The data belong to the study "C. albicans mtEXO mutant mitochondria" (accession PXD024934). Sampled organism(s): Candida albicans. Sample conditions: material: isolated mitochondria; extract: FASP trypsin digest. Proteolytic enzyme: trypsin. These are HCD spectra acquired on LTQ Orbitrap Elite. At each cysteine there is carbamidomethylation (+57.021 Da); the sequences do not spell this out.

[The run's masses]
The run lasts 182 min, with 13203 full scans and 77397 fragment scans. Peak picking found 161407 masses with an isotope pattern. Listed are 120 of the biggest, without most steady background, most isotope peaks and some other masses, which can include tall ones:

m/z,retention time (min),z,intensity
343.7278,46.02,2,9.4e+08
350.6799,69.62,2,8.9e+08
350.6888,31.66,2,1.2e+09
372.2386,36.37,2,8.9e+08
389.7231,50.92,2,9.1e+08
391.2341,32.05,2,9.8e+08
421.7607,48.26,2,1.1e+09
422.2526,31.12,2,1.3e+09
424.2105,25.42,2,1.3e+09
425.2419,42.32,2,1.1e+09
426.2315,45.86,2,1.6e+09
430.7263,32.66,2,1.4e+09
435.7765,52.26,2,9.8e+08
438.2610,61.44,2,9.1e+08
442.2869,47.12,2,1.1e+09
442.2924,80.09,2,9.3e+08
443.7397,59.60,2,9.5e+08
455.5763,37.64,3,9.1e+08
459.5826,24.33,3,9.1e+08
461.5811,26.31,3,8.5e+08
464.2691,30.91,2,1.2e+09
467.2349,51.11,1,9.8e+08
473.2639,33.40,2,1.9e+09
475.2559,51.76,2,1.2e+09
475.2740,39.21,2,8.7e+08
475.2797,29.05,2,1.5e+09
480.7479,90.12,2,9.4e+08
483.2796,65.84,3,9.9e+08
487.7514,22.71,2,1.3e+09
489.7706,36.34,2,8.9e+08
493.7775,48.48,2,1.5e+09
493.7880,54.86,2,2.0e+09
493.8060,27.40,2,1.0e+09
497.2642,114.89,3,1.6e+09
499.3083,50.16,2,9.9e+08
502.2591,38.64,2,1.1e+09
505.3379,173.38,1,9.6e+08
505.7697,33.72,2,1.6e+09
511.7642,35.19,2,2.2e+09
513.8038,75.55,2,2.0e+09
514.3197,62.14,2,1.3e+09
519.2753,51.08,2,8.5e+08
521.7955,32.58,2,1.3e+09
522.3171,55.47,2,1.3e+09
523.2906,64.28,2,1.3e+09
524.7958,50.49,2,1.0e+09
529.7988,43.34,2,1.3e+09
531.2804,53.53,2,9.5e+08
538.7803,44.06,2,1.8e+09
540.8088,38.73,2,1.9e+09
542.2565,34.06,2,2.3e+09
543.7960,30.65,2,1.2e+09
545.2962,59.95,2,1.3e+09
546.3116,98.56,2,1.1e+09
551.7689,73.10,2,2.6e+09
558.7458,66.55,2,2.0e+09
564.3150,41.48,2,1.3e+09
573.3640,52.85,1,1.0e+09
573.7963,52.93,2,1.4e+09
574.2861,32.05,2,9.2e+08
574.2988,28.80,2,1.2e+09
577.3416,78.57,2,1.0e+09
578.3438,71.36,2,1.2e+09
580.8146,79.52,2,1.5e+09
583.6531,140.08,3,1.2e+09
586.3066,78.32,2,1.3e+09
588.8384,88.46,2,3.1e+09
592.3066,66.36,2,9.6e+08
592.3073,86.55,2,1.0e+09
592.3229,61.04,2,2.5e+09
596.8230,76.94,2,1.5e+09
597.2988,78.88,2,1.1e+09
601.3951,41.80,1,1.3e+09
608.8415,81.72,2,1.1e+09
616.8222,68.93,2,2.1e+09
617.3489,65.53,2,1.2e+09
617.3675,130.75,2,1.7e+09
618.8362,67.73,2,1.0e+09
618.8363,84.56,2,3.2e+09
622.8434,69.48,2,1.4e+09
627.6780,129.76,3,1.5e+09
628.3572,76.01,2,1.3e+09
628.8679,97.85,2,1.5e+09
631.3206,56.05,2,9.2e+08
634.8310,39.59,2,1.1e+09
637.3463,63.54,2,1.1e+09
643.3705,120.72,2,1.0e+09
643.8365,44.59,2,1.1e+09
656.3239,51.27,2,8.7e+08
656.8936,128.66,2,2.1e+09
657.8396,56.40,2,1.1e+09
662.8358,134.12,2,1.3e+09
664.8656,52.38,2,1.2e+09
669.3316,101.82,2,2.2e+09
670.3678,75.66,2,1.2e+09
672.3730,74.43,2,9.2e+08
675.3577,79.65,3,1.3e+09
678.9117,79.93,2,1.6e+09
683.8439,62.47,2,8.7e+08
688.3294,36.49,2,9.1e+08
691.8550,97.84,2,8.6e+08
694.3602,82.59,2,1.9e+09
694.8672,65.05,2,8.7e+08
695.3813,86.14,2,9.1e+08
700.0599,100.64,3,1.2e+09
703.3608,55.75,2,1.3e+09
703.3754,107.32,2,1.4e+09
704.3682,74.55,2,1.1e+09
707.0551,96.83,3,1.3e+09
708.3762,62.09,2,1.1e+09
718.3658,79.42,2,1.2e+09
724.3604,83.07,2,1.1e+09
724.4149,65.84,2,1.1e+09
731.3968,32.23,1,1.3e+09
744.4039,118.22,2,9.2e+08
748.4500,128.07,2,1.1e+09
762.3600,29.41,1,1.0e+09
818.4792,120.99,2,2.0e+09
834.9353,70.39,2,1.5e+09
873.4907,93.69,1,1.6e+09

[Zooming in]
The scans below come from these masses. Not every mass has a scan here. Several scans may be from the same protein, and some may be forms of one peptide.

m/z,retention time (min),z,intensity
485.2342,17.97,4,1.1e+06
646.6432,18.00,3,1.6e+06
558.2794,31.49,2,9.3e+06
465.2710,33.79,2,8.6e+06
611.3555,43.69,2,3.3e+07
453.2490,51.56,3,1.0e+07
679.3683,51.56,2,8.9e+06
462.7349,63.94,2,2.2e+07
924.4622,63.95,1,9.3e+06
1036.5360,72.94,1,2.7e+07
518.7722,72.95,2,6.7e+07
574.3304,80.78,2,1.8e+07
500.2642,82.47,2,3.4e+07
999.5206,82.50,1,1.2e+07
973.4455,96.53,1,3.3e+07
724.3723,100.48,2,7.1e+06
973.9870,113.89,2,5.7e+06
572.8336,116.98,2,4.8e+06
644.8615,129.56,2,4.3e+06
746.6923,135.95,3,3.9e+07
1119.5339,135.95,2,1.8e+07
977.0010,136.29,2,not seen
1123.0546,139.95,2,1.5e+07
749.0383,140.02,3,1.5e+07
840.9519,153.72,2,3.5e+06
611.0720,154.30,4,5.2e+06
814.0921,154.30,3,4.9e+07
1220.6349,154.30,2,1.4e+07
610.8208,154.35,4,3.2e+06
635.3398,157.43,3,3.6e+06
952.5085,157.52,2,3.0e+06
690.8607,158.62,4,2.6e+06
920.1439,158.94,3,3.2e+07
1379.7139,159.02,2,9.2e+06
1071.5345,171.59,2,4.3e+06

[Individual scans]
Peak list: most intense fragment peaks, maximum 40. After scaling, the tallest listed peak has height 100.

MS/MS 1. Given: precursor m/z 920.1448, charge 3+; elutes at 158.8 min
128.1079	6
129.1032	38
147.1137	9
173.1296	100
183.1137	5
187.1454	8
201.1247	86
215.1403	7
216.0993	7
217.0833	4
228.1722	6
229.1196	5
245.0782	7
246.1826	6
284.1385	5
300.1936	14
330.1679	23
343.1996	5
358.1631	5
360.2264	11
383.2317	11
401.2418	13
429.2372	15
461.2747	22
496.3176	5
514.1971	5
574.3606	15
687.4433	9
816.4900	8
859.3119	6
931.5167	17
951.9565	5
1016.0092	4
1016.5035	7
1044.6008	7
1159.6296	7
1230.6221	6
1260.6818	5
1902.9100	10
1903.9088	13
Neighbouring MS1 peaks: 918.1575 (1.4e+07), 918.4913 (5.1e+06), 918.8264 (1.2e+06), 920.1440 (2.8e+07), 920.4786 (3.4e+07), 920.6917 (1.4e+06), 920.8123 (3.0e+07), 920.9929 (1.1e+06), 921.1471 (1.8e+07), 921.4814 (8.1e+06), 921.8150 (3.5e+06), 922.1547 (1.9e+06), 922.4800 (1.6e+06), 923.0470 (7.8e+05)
Putative peptide: SIVTLDVKPWDDETDLDELLTNVK
Estimated confidence: very high
Explained peaks:
129.10 → y1-H2O
147.11 → y1
173.13 → a2
183.11 → b2-H2O
187.15 → internal TL-CO
201.12 → b2
215.14 → internal TL
216.10 → internal TN
217.08 → internal TD
228.17 → y2-H2O
229.12 → internal LD
245.08 → internal DE
246.18 → y2
300.19 → b3
330.17 → internal TLD
343.20 → y3-NH3
358.16 → internal LDE
360.23 → y3
383.23 → b4-H2O
401.24 → b4
429.24 → internal VTLD
461.27 → y4
496.32 → b5-H2O
514.20 → internal PWDD
574.36 → y5
687.44 → y6
816.49 → y7
931.52 → y8
951.96 → y16(2+)
1016.01 → y17(2+)
1016.50 → y17(2+) iso1
1044.60 → y9
1159.63 → y10
1260.68 → y11
1902.91 → y16
1903.91 → y16 iso1

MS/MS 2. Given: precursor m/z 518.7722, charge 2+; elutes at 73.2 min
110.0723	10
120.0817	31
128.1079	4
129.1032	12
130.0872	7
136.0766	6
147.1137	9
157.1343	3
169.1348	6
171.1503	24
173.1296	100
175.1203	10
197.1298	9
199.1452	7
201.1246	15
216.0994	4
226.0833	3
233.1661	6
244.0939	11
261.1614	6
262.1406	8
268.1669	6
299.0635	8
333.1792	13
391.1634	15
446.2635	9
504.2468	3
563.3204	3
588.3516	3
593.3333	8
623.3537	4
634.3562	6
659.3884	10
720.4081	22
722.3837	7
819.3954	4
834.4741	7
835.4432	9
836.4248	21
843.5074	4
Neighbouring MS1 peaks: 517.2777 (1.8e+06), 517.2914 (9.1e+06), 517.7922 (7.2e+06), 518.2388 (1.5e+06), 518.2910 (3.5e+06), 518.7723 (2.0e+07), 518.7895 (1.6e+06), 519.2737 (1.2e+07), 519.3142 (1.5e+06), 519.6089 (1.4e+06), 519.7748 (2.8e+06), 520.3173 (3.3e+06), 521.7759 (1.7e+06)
Putative peptide: SLNEFLADK
Estimated confidence: very high
Explained peaks:
120.08 → imm F
129.10 → y1-H2O
130.09 → y1-NH3
147.11 → y1
173.13 → a2
201.12 → b2
216.10 → internal NE-CO
226.08 → internal NE-H2O
233.17 → internal FL-CO
244.09 → internal NE
261.16 → internal FL
262.14 → y2
333.18 → y3
391.16 → internal NEF
446.26 → y4
504.25 → internal LNEF
593.33 → y5
722.38 → y6
819.40 → y7-NH3
836.42 → y7

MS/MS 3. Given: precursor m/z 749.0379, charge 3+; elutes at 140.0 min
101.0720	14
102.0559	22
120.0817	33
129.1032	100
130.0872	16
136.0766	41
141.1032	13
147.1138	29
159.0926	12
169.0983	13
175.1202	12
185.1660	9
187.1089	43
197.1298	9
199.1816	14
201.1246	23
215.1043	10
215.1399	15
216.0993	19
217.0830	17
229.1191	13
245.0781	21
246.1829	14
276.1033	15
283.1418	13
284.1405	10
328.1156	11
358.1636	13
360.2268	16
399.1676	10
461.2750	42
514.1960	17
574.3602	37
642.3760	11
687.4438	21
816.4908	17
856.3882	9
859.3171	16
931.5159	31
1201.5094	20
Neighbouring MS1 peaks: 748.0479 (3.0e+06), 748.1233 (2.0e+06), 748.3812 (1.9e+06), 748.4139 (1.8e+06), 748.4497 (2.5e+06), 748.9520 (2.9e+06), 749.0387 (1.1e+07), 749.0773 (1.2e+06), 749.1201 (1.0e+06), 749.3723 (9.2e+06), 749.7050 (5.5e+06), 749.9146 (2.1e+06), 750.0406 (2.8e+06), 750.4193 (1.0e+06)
Against scan 1, this peptide measures about 513.32 Da lighter. Shared peaks include scan 1's y1, y2, y3, y4, y5, y6, y7 and y8.
Putative peptide: DVKPWDDETDLDELLTNVK
Estimated confidence: very high
Explained peaks:
102.06 → imm E
129.10 → y1-H2O
130.09 → y1-NH3
147.11 → y1
159.09 → imm W
187.11 → a2
215.10 → b2
246.18 → y2
358.16 → internal LDE
360.23 → y3
399.17 → internal PWD
461.28 → y4
514.20 → internal PWDD
574.36 → y5
687.44 → y6
816.49 → y7
856.39 → b7
931.52 → y8
1201.51 → b10

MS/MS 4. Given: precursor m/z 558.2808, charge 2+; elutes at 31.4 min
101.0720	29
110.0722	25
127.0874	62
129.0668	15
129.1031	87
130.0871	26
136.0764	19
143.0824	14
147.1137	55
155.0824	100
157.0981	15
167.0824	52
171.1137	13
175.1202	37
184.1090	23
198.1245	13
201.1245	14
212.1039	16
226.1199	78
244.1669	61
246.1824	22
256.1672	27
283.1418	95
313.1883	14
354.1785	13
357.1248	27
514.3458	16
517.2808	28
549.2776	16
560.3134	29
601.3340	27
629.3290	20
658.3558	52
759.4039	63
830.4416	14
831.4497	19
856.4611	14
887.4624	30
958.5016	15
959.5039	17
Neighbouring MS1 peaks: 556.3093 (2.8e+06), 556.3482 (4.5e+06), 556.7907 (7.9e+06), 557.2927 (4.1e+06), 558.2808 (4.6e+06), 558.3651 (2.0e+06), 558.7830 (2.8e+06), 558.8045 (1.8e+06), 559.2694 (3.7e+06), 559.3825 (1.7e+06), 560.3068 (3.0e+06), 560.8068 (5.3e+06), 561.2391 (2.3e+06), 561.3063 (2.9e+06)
Putative peptide: QMNLEQQPK
Estimated confidence: very high
Explained peaks:
101.07 → a1
129.10 → y1-H2O
130.09 → y1-NH3
147.11 → y1
244.17 → y2
357.12 → b3-NH3
549.28 → p-H2O(2+)
629.33 → y5
856.46 → y7

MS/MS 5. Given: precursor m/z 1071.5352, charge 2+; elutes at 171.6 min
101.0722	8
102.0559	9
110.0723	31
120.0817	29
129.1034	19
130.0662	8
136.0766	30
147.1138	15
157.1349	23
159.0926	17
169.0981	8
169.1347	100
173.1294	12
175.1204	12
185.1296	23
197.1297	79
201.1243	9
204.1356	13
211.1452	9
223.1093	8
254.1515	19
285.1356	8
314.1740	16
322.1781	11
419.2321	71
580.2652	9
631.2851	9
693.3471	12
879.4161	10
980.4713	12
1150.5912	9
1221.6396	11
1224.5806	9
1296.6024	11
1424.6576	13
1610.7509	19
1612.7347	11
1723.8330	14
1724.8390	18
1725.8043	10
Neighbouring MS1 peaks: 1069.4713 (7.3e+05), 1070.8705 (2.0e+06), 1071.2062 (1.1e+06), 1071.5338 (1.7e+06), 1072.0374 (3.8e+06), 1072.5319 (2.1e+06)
Putative peptide: AIEMEGLTWGAHQWIPVGF
Estimated confidence: very high
Explained peaks:
101.07 → imm Q
102.06 → imm E
110.07 → imm H
120.08 → imm F
157.13 → a2
159.09 → imm W
169.13 → internal PV-CO
185.13 → b2
197.13 → internal PV
211.15 → internal IP
223.11 → y2
254.15 → internal PVG
314.17 → b3
322.18 → y3
419.23 → y4
631.29 → b6
980.47 → b18-NH3(2+)
1296.60 → b12
1424.66 → b13
1610.75 → b14
1723.83 → b15
1724.84 → b15 iso1

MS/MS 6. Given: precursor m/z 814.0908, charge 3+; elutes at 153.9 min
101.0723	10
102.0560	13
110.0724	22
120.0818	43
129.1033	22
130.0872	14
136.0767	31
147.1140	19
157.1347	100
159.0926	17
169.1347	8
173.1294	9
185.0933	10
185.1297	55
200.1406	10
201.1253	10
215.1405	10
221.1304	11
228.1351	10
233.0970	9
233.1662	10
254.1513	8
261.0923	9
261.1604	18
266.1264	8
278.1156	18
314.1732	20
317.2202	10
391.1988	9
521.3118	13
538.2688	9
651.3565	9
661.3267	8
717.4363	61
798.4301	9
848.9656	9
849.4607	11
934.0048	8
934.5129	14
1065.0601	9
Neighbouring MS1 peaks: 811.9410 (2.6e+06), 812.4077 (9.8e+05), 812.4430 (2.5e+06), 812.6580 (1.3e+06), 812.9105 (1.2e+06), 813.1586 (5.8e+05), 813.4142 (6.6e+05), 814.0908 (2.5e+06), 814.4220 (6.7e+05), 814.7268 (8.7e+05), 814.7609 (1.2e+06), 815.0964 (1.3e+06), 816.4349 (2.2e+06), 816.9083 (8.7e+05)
Against scan 5, the neutral mass is about 298.19 Da heavier. Shared peaks include scan 5's b2 and b3. Moved by the same mass: that scan's y2 to 521.31 (y5 here), y4 to 717.44 (y7 here).
Putative peptide: AIEMEGLTWGAHQWIPVGFGIK
Estimated confidence: high
Explained peaks:
101.07 → imm Q
102.06 → imm E
110.07 → imm H
120.08 → imm F
129.10 → y1-H2O
130.09 → y1-NH3
147.11 → y1
157.13 → a2
159.09 → imm W
185.13 → b2
215.14 → internal LT
233.10 → internal EM-CO
254.15 → internal PVG
261.09 → internal EM
261.16 → y5(2+)
266.13 → internal HQ
314.17 → b3
317.22 → y3
521.31 → y5
717.44 → y7
798.43 → y14(2+)
848.97 → y15(2+)
849.46 → y15(2+) iso1
934.00 → y17(2+)
934.51 → y17(2+) iso1

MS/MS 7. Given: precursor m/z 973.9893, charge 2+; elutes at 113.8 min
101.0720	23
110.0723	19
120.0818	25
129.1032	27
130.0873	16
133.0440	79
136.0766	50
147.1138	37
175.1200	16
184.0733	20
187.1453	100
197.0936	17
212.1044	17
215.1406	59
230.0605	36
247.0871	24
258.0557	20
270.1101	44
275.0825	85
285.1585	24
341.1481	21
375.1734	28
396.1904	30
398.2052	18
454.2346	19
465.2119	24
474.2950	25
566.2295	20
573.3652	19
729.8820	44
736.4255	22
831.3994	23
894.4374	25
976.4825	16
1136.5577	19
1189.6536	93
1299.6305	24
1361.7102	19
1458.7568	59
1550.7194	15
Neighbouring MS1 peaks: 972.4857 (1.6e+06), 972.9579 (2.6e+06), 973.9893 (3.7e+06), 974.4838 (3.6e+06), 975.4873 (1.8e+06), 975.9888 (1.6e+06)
Putative peptide: TICNPGDPNELYVDLVK
Estimated confidence: very high
Explained peaks:
129.10 → y1-H2O
130.09 → y1-NH3
133.04 → imm C(cam)
136.08 → imm Y
147.11 → y1
187.15 → a2
212.10 → internal NP
215.14 → b2
247.09 → internal CN-CO
270.11 → internal PGD
275.08 → internal CN
341.15 → internal PNE
375.17 → b3
454.23 → internal PNEL
474.30 → y4
573.37 → y5
729.88 → y13(2+)
736.43 → y6
1189.65 → y10
1361.71 → y12
1458.76 → y13

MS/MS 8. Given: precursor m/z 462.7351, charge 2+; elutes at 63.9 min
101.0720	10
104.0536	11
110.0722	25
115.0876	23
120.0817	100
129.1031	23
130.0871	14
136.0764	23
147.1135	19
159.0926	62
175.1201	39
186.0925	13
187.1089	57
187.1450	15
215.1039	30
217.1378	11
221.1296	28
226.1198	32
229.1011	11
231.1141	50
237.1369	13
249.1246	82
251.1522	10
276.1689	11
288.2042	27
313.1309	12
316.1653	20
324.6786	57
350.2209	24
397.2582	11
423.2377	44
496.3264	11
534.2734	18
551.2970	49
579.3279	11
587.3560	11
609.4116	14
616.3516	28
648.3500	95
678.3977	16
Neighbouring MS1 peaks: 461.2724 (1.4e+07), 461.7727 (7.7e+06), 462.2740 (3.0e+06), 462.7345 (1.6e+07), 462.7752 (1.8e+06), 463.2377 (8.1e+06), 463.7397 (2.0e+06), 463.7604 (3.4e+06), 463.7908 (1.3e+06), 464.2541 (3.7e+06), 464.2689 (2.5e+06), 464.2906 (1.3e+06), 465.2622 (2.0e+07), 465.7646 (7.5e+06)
Putative peptide: EFPQFTR
Estimated confidence: very high
Explained peaks:
101.07 → imm Q
120.08 → imm F
175.12 → y1
226.12 → internal PQ
249.12 → a2
276.17 → y2
316.17 → y5-NH3(2+)
324.68 → y5(2+)
423.24 → y3
534.27 → y4-NH3
551.30 → y4
648.35 → y5

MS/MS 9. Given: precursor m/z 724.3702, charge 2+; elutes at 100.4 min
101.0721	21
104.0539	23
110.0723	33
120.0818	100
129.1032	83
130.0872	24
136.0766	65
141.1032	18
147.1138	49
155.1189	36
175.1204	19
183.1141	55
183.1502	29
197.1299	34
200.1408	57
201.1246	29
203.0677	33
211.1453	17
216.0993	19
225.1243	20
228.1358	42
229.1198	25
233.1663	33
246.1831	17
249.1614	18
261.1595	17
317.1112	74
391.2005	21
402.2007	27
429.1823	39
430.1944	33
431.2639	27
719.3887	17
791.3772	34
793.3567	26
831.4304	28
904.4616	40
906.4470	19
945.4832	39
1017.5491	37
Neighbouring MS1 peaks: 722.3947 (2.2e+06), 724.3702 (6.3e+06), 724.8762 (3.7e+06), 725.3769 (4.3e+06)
Putative peptide: SDNILLNMDGNIK with an M+1 precursor
Estimated confidence: very high
Explained peaks:
104.05 → imm M
129.10 → y1-H2O
130.09 → y1-NH3
147.11 → y1
203.07 → b2
317.11 → b3
402.20 → a4
430.19 → b4
431.26 → y4
791.38 → y7
904.46 → y8
1017.55 → y9

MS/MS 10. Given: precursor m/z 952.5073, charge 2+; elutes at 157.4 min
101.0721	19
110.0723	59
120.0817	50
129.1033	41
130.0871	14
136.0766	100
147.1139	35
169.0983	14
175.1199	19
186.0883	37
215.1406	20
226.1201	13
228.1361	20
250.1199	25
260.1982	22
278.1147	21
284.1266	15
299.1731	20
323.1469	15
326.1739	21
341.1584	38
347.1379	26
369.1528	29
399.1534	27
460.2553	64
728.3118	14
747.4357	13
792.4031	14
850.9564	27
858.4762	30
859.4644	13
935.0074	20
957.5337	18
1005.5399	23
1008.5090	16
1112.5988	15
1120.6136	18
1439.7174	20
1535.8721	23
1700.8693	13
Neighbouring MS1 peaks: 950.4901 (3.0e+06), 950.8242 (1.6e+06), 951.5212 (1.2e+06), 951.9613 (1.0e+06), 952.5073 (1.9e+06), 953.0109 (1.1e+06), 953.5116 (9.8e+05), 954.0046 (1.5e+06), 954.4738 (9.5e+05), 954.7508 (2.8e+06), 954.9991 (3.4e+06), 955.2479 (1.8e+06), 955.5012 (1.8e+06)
Putative peptide: GSSHPNIVNFIDSYLLK
Estimated confidence: high
Explained peaks:
110.07 → imm H
120.08 → imm F
129.10 → y1-H2O
130.09 → y1-NH3
136.08 → imm Y
147.11 → y1
260.20 → y2
341.16 → a4
369.15 → b4
792.40 → b8
1112.60 → y9
1535.87 → y13
Likely interfering peptide: NYSVGDYVFGLIDPTSR/2 at m/z 951.97, with y1 175.12, b2 278.11, y4 460.26, y8 858.48, y9 1005.54, y13 1439.72

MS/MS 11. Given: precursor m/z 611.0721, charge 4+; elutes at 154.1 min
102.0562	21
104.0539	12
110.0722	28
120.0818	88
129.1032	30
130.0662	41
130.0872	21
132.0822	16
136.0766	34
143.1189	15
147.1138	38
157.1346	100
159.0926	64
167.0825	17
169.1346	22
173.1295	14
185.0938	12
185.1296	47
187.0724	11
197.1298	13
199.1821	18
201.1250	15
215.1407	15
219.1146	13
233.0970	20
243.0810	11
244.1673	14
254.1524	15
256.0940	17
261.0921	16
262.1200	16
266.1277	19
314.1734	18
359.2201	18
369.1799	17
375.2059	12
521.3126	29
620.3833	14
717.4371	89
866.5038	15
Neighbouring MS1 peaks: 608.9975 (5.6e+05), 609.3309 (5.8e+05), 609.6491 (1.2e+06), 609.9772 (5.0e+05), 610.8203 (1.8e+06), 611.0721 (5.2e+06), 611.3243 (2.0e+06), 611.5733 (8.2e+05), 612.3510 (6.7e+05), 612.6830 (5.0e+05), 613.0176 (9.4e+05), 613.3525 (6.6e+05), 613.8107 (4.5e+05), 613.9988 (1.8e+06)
Putative peptide: AIEMEGLTWGAHQWIPVGFGIK with an M+1 precursor
Estimated confidence: high
Explained peaks:
102.06 → imm E
104.05 → imm M
110.07 → imm H
120.08 → imm F
129.10 → y1-H2O
130.09 → y1-NH3
147.11 → y1
157.13 → a2
159.09 → imm W
169.13 → internal PV-CO
185.13 → b2
187.07 → internal EG
197.13 → internal PV
215.14 → internal LT
233.10 → internal EM-CO
243.08 → internal EM-H2O
254.15 → internal PVG
261.09 → internal EM
262.12 → internal GFG
266.13 → internal HQ
314.17 → b3
359.22 → y7(2+)
375.21 → internal GFGI
521.31 → y5
620.38 → y6
717.44 → y7

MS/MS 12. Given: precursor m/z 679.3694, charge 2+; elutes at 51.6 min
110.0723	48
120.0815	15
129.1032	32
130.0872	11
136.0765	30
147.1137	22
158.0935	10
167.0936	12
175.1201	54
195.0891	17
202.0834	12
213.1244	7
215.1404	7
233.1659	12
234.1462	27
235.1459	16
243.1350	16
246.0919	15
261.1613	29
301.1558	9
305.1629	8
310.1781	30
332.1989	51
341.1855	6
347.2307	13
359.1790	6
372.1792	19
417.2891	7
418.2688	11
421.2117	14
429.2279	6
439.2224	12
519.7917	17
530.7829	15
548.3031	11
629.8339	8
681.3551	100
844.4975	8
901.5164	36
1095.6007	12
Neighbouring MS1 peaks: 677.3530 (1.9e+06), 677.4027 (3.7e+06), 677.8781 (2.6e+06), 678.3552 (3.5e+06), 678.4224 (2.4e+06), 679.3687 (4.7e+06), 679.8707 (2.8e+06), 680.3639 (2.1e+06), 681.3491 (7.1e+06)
Putative peptide: VYGHGTNLIIDR
Estimated confidence: very high
Explained peaks:
110.07 → imm H
136.08 → imm Y
158.09 → y1-NH3
175.12 → y1
235.15 → a2
519.79 → y9(2+)
548.30 → y10(2+)
629.83 → y11(2+)
844.50 → y7
901.52 → y8
1095.60 → y10

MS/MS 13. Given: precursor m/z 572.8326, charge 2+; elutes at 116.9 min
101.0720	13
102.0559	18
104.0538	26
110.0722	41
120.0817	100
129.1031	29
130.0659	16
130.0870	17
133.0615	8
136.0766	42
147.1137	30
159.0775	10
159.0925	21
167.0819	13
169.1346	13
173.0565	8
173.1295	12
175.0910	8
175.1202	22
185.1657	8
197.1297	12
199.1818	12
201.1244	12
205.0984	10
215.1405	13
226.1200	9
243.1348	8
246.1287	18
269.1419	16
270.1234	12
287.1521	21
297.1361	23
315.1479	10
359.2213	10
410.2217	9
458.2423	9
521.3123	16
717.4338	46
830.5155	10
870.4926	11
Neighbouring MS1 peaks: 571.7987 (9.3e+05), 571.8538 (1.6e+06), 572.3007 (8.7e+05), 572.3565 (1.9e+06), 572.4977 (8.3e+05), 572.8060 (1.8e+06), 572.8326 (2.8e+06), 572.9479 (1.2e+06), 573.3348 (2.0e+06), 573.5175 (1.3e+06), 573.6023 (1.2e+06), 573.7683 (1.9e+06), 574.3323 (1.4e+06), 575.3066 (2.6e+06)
Against scan 6, this peptide measures about 1295.60 Da lighter. Shared peaks include that scan's y1, y5 and y7.
Putative peptide: QWIPVGFGIK
Estimated confidence: moderate
Explained peaks:
101.07 → a1
120.08 → imm F
129.10 → y1-H2O
130.09 → y1-NH3
147.11 → y1
159.09 → imm W
169.13 → internal PV-CO
197.13 → internal PV
205.10 → internal GF
287.15 → a2
297.14 → b2-H2O
315.15 → b2
359.22 → y7(2+)
410.22 → b3-H2O
458.24 → internal PVGFG
521.31 → y5
717.43 → y7
830.52 → y8

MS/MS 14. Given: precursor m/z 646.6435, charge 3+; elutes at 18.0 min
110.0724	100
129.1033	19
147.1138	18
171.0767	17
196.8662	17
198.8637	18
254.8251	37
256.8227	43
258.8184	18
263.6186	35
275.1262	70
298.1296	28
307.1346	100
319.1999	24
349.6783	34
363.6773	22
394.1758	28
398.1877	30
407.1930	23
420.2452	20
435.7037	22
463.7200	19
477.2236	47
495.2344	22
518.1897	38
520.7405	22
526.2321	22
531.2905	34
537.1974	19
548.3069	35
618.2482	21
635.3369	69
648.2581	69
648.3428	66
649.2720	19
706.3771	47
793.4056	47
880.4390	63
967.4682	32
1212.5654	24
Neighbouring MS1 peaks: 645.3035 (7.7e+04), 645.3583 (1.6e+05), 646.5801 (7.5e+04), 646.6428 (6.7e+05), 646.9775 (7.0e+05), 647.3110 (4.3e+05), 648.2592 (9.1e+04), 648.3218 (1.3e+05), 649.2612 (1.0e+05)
Putative peptide: HHHNSLSGTSSSASGATTAK
Estimated confidence: very high
Explained peaks:
110.07 → imm H
129.10 → y1-H2O
147.11 → y1
263.62 → b4(2+)
275.13 → b2
298.13 → b5-H2O(2+)
307.13 → b5(2+)
319.20 → y3
363.68 → b6(2+)
394.18 → b3-H2O
398.19 → b7-H2O(2+)
407.19 → b7(2+)
420.25 → y4
435.70 → b8(2+)
477.22 → b9-H2O(2+)
520.74 → b10-H2O(2+)
526.23 → b4
548.31 → y6
635.34 → y7
706.38 → y8
793.41 → y9
880.44 → y10
967.47 → y11
1212.57 → y14

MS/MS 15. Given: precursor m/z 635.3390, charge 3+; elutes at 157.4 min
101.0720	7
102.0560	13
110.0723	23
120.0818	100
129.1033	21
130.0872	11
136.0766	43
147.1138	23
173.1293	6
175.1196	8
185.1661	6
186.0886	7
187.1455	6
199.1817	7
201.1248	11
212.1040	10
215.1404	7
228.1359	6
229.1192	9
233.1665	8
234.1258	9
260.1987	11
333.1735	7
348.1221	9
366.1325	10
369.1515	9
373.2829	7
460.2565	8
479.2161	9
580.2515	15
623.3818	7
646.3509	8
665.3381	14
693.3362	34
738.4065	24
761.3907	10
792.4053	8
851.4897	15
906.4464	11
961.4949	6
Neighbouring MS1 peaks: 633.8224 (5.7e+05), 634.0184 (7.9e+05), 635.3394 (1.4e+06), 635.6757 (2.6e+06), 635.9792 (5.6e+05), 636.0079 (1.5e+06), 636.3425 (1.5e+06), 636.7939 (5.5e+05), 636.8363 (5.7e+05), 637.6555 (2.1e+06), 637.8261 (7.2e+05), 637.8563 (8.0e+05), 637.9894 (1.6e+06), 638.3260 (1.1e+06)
Same neutral mass as scan 10, at another charge and at about the same time. The peaks in common include that scan's b4, b8, y1 and y2.
Putative peptide: GSSHPNIVNFIDSYLLK
Estimated confidence: very high
Explained peaks:
110.07 → imm H
120.08 → imm F
129.10 → y1-H2O
130.09 → y1-NH3
136.08 → imm Y
147.11 → y1
187.15 → y3(2+)
201.12 → internal ID-CO
212.10 → internal PN
228.14 → internal NI
229.12 → internal ID
260.20 → y2
348.12 → internal DSY-H2O
366.13 → internal DSY
369.15 → b4
373.28 → y3
479.22 → internal IDSY
580.25 → b6
623.38 → y5
665.34 → a7
693.34 → b7
738.41 → y6
792.41 → b8
851.49 → y7
906.45 → b9

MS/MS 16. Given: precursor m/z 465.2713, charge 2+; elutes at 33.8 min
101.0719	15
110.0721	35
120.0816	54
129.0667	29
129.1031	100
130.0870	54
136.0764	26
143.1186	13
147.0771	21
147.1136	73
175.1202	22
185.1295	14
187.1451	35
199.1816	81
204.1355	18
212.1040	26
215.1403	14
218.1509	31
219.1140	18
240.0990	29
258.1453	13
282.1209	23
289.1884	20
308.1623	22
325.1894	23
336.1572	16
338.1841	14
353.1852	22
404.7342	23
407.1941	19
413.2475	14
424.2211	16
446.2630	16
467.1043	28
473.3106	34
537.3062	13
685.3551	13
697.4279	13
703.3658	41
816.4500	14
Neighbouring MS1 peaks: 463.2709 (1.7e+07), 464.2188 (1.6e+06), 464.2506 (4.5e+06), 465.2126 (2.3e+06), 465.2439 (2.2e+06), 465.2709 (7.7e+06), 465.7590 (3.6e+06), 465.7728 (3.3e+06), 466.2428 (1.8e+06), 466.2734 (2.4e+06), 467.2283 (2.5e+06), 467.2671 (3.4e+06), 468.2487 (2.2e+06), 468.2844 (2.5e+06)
Putative peptide: LIEQGIEK
Estimated confidence: very high
Explained peaks:
101.07 → imm Q
129.10 → y1-H2O
130.09 → y1-NH3
147.11 → y1
199.18 → a2
258.15 → y2-H2O
446.26 → y4
685.36 → y6-H2O
703.37 → y6
816.45 → y7

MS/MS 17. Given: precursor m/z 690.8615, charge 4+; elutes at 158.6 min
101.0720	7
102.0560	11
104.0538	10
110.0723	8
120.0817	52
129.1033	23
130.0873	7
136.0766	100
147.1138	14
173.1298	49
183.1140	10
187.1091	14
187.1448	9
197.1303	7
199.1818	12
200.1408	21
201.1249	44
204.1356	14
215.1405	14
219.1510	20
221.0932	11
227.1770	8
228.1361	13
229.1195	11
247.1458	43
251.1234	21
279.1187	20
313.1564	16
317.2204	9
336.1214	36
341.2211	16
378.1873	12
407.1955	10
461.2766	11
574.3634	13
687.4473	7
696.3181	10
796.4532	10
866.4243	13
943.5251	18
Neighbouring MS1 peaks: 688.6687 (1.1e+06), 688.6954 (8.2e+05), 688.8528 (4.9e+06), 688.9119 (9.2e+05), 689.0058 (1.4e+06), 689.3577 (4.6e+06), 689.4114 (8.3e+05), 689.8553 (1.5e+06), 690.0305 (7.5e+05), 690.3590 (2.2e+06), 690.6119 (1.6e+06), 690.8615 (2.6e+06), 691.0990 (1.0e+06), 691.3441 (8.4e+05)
Putative peptide: SIVTLDVKPWDDETDLDELLTNVK with an M+2 precursor
Estimated confidence: low
Explained peaks:
102.06 → imm E
129.10 → y1-H2O
130.09 → y1-NH3
147.11 → y1
173.13 → a2
183.11 → b2-H2O
201.12 → b2
461.28 → y4
574.36 → y5
687.45 → y6

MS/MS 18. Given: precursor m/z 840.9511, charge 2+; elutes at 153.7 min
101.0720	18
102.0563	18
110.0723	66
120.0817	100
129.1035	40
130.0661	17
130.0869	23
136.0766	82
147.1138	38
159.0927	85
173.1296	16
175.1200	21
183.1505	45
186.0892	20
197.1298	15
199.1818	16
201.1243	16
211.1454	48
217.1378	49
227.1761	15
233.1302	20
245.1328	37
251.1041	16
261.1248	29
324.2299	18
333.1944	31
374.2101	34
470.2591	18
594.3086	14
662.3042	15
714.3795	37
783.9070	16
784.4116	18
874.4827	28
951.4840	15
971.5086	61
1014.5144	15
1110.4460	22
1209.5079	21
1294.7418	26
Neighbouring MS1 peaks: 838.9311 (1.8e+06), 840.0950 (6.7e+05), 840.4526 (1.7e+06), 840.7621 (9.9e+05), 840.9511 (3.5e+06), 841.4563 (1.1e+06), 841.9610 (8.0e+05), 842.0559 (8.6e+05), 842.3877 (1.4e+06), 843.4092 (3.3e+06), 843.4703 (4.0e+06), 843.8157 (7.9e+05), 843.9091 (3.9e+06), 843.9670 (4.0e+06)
Putative peptide: unidentified

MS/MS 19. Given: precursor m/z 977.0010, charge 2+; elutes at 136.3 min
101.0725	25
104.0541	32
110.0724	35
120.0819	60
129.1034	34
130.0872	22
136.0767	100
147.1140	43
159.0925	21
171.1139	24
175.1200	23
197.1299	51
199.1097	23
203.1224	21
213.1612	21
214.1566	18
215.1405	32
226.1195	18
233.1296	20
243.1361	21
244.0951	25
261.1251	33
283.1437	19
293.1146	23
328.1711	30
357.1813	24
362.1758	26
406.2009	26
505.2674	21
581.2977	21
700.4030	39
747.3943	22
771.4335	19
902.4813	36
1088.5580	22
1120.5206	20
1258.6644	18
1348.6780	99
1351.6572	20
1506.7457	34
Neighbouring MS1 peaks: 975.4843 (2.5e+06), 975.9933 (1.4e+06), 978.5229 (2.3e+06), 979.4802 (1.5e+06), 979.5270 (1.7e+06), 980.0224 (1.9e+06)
Putative peptide: ITMVGTPYWMAPEIVSR with an M+2 precursor
Estimated confidence: very high
Explained peaks:
104.05 → imm M
136.08 → imm Y
159.09 → imm W
171.11 → internal TP-CO
175.12 → y1
197.13 → b2-H2O
199.11 → internal TP
213.16 → internal IV
215.14 → b2
233.13 → internal PY-CO
243.14 → internal EI
261.13 → internal PY
328.17 → b3-H2O
362.18 → internal TPY
700.40 → y6
771.43 → y7
902.48 → y8
1088.56 → y9
1348.68 → y11
1506.75 → y13

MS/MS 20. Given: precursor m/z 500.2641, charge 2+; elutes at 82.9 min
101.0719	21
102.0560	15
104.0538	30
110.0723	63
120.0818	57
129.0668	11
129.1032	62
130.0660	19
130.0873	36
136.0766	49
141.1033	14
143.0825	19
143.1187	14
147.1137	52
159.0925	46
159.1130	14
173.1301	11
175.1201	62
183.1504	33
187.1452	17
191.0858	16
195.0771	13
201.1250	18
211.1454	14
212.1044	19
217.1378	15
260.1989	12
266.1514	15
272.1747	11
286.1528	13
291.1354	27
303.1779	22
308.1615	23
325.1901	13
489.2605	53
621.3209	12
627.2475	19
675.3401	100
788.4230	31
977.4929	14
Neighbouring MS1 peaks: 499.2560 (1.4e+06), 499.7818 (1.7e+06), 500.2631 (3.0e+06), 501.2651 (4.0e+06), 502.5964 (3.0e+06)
Putative peptide: NPLWWQR
Estimated confidence: very high
Explained peaks:
101.07 → imm Q
159.09 → imm W
175.12 → y1
195.08 → b2-NH3
212.10 → b2
286.15 → y2-NH3
303.18 → y2
308.16 → b3-NH3
325.19 → b3
489.26 → y3
675.34 → y4
788.42 → y5

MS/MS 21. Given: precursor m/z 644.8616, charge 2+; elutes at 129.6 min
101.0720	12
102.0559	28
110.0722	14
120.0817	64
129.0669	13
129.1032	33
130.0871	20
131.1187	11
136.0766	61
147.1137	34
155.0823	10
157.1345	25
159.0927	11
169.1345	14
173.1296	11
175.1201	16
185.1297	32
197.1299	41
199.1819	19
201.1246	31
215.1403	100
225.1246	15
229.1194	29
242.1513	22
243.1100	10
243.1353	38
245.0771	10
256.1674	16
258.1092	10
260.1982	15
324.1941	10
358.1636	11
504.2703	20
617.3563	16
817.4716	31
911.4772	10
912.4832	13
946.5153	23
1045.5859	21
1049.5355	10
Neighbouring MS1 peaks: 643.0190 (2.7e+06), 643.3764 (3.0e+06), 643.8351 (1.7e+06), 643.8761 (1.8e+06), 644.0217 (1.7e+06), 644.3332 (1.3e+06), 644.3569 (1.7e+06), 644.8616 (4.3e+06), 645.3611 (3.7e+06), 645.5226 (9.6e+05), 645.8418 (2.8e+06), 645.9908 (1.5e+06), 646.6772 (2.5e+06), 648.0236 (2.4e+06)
Putative peptide: EIVESLIDEIK with an M+1 precursor
Estimated confidence: very high
Explained peaks:
102.06 → a1
129.10 → y1-H2O
130.09 → y1-NH3
147.11 → y1
215.14 → a2
225.12 → b2-H2O
243.14 → b2
260.20 → y2
324.19 → b3-H2O
358.16 → internal IDE
504.27 → y4
617.36 → y5
817.47 → y7
946.52 → y8
1045.59 → y9

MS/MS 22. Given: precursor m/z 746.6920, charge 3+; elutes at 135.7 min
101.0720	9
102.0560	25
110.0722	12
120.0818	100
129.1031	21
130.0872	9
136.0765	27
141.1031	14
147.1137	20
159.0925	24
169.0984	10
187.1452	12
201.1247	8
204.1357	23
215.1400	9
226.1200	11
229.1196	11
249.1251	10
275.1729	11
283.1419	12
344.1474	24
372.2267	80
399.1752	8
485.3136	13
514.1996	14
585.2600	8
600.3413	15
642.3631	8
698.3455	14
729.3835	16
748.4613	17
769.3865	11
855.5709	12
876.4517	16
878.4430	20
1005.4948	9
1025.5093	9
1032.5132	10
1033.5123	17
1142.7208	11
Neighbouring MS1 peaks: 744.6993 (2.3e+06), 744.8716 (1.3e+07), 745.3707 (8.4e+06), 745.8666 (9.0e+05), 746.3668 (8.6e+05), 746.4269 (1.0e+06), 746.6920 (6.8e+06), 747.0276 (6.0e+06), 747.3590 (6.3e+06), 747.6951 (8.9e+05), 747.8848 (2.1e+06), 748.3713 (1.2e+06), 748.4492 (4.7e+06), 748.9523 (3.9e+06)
Putative peptide: WFNHIASFTEEFEDLPAGK
Estimated confidence: very high
Explained peaks:
102.06 → imm E
110.07 → imm H
120.08 → imm F
129.10 → y1-H2O
130.09 → y1-NH3
141.10 → internal PA-CO
147.11 → y1
159.09 → imm W
169.10 → internal PA
201.12 → internal DL-CO
204.14 → y2
226.12 → internal PAG
229.12 → internal DL
249.13 → internal FT
275.17 → y3
372.23 → y4
485.31 → y5
585.26 → b4
600.34 → y6
698.35 → b5
729.38 → y7
769.39 → b6
876.45 → y8
1005.49 → y9

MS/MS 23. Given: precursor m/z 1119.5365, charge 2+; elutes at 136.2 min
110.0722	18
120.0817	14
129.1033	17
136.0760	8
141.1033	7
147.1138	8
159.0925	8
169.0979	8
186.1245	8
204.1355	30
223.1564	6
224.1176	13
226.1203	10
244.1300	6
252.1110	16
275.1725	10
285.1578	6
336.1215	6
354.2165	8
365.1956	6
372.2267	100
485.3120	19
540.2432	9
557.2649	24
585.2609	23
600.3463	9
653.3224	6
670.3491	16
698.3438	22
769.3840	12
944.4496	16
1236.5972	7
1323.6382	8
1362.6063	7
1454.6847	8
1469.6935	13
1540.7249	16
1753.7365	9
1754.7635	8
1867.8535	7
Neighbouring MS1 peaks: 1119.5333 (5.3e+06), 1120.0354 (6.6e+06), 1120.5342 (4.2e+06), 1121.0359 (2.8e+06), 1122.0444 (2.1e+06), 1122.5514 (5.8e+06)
Same neutral mass as scan 22, in a different charge state and at about the same time. Shared peaks include that scan's b4, b5, b6, y1, y2, y3, y4 and y5.
Putative peptide: WFNHIASFTEEFEDLPAGK
Estimated confidence: very high
Explained peaks:
110.07 → imm H
120.08 → imm F
129.10 → y1-H2O
141.10 → internal PA-CO
147.11 → y1
159.09 → imm W
169.10 → internal PA
186.12 → y2-H2O
204.14 → y2
224.12 → internal NH-CO
226.12 → internal PAG
252.11 → internal NH
275.17 → y3
354.22 → y4-H2O
365.20 → internal NHI
372.23 → y4
485.31 → y5
557.26 → a4
585.26 → b4
670.35 → a5
698.34 → b5
769.38 → b6
944.45 → y17-NH3(2+)
1469.69 → y13
1540.72 → y14

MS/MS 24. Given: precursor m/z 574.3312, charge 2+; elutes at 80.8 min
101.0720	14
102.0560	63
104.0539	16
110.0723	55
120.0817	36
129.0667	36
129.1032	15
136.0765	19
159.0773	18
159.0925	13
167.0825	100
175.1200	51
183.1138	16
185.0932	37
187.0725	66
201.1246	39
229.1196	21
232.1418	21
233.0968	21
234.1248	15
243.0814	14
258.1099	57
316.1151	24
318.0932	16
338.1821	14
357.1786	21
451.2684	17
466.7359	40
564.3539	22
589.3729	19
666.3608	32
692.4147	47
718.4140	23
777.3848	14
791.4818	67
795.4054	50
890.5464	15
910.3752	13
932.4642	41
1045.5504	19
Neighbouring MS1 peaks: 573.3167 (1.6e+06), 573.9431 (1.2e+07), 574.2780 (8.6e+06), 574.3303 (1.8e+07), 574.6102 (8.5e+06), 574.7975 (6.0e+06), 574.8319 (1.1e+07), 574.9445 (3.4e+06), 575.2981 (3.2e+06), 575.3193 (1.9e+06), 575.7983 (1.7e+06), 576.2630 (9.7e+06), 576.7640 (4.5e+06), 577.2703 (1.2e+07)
Putative peptide: AGEVVQILYR
Estimated confidence: very high
Explained peaks:
101.07 → a2
102.06 → imm E
129.07 → b2
136.08 → imm Y
175.12 → y1
258.11 → b3
338.18 → y2
357.18 → b4
451.27 → y3
564.35 → y4
692.41 → y5
791.48 → y6
890.55 → y7
Likely interfering peptide: EMGEEVLHEYTQVR/3 at m/z 573.94, with y5 666.36, y6 795.41, y7 932.46, y8 1045.55

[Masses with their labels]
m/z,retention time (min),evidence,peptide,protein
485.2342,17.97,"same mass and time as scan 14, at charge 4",HHHNSLSGTSSSASGATTAK,ethanolamine kinase (A0A1D8PQT6)
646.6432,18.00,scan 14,HHHNSLSGTSSSASGATTAK,ethanolamine kinase (A0A1D8PQT6)
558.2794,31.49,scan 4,QMNLEQQPK,CST20
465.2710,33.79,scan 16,LIEQGIEK,ethanolamine kinase (A0A1D8PQT6)
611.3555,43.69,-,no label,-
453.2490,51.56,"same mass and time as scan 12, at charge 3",VYGHGTNLIIDR,ethanolamine kinase (A0A1D8PQT6)
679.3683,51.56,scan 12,VYGHGTNLIIDR,ethanolamine kinase (A0A1D8PQT6)
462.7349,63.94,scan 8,EFPQFTR,EFB1
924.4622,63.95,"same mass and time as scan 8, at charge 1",EFPQFTR,EFB1
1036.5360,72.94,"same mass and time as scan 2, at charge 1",SLNEFLADK,EFB1
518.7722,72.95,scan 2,SLNEFLADK,EFB1
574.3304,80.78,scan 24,AGEVVQILYR,DUF4536 domain-containing protein (Q5A030)
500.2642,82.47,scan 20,NPLWWQR,DUF4536 domain-containing protein (Q5A030)
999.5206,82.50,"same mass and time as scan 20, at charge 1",NPLWWQR,DUF4536 domain-containing protein (Q5A030)
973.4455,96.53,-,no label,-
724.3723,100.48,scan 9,SDNILLNMDGNIK with an M+1 precursor,CST20
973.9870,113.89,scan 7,TICNPGDPNELYVDLVK,CST20
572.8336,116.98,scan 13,QWIPVGFGIK (uncertain),"EFB1, if the peptide is right"
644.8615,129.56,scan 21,EIVESLIDEIK with an M+1 precursor,ethanolamine kinase (A0A1D8PQT6)
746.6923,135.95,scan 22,WFNHIASFTEEFEDLPAGK,EFB1
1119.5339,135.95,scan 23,WFNHIASFTEEFEDLPAGK,EFB1
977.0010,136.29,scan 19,ITMVGTPYWMAPEIVSR with an M+2 precursor,CST20
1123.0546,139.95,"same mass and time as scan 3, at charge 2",DVKPWDDETDLDELLTNVK,EFB1
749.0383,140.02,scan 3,DVKPWDDETDLDELLTNVK,EFB1
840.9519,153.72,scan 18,no label,-
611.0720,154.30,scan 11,AIEMEGLTWGAHQWIPVGFGIK with an M+1 precursor,EFB1
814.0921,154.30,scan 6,AIEMEGLTWGAHQWIPVGFGIK,EFB1
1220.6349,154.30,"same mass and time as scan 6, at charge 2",AIEMEGLTWGAHQWIPVGFGIK,EFB1
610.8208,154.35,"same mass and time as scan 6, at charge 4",AIEMEGLTWGAHQWIPVGFGIK,EFB1
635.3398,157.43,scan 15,GSSHPNIVNFIDSYLLK,CST20
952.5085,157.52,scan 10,GSSHPNIVNFIDSYLLK,CST20
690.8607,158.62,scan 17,SIVTLDVKPWDDETDLDELLTNVK with an M+2 precursor (uncertain),"EFB1, if the peptide is right"
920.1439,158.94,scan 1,SIVTLDVKPWDDETDLDELLTNVK,EFB1
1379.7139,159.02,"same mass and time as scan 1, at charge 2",SIVTLDVKPWDDETDLDELLTNVK,EFB1
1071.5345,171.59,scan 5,AIEMEGLTWGAHQWIPVGF,EFB1

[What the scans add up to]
- Scans 1, 2, 3, 5, 6, 8, 11, 22 and 23: 7 peptides of Translation elongation factor 1 subunit beta (EFB1, A0A1D8PM35). These scans cover residues 14-22, 44-69 and 128-173 of its 213 residues. Scans 13 and 17 may belong here too.
- Scans 4, 7, 9, 10, 15 and 19: 5 peptides of Serine/threonine-protein kinase CST20 (CST20, P0CY24). These scans cover residues 940-956, 982-990, 1003-1019, 1074-1086 and 1104-1120 of its 1228 residues.
- Scans 12, 14, 16 and 21: 4 peptides of ethanolamine kinase (CAALFM_C701320WA, A0A1D8PQT6). These scans cover residues 248-259, 325-332, 356-375 and 547-557 of its 606 residues.
- Scans 20 and 24: 2 peptides of DUF4536 domain-containing protein (CAALFM_CR03870WA, Q5A030). These scans cover residues 64-70 and 87-96 of its 100 residues.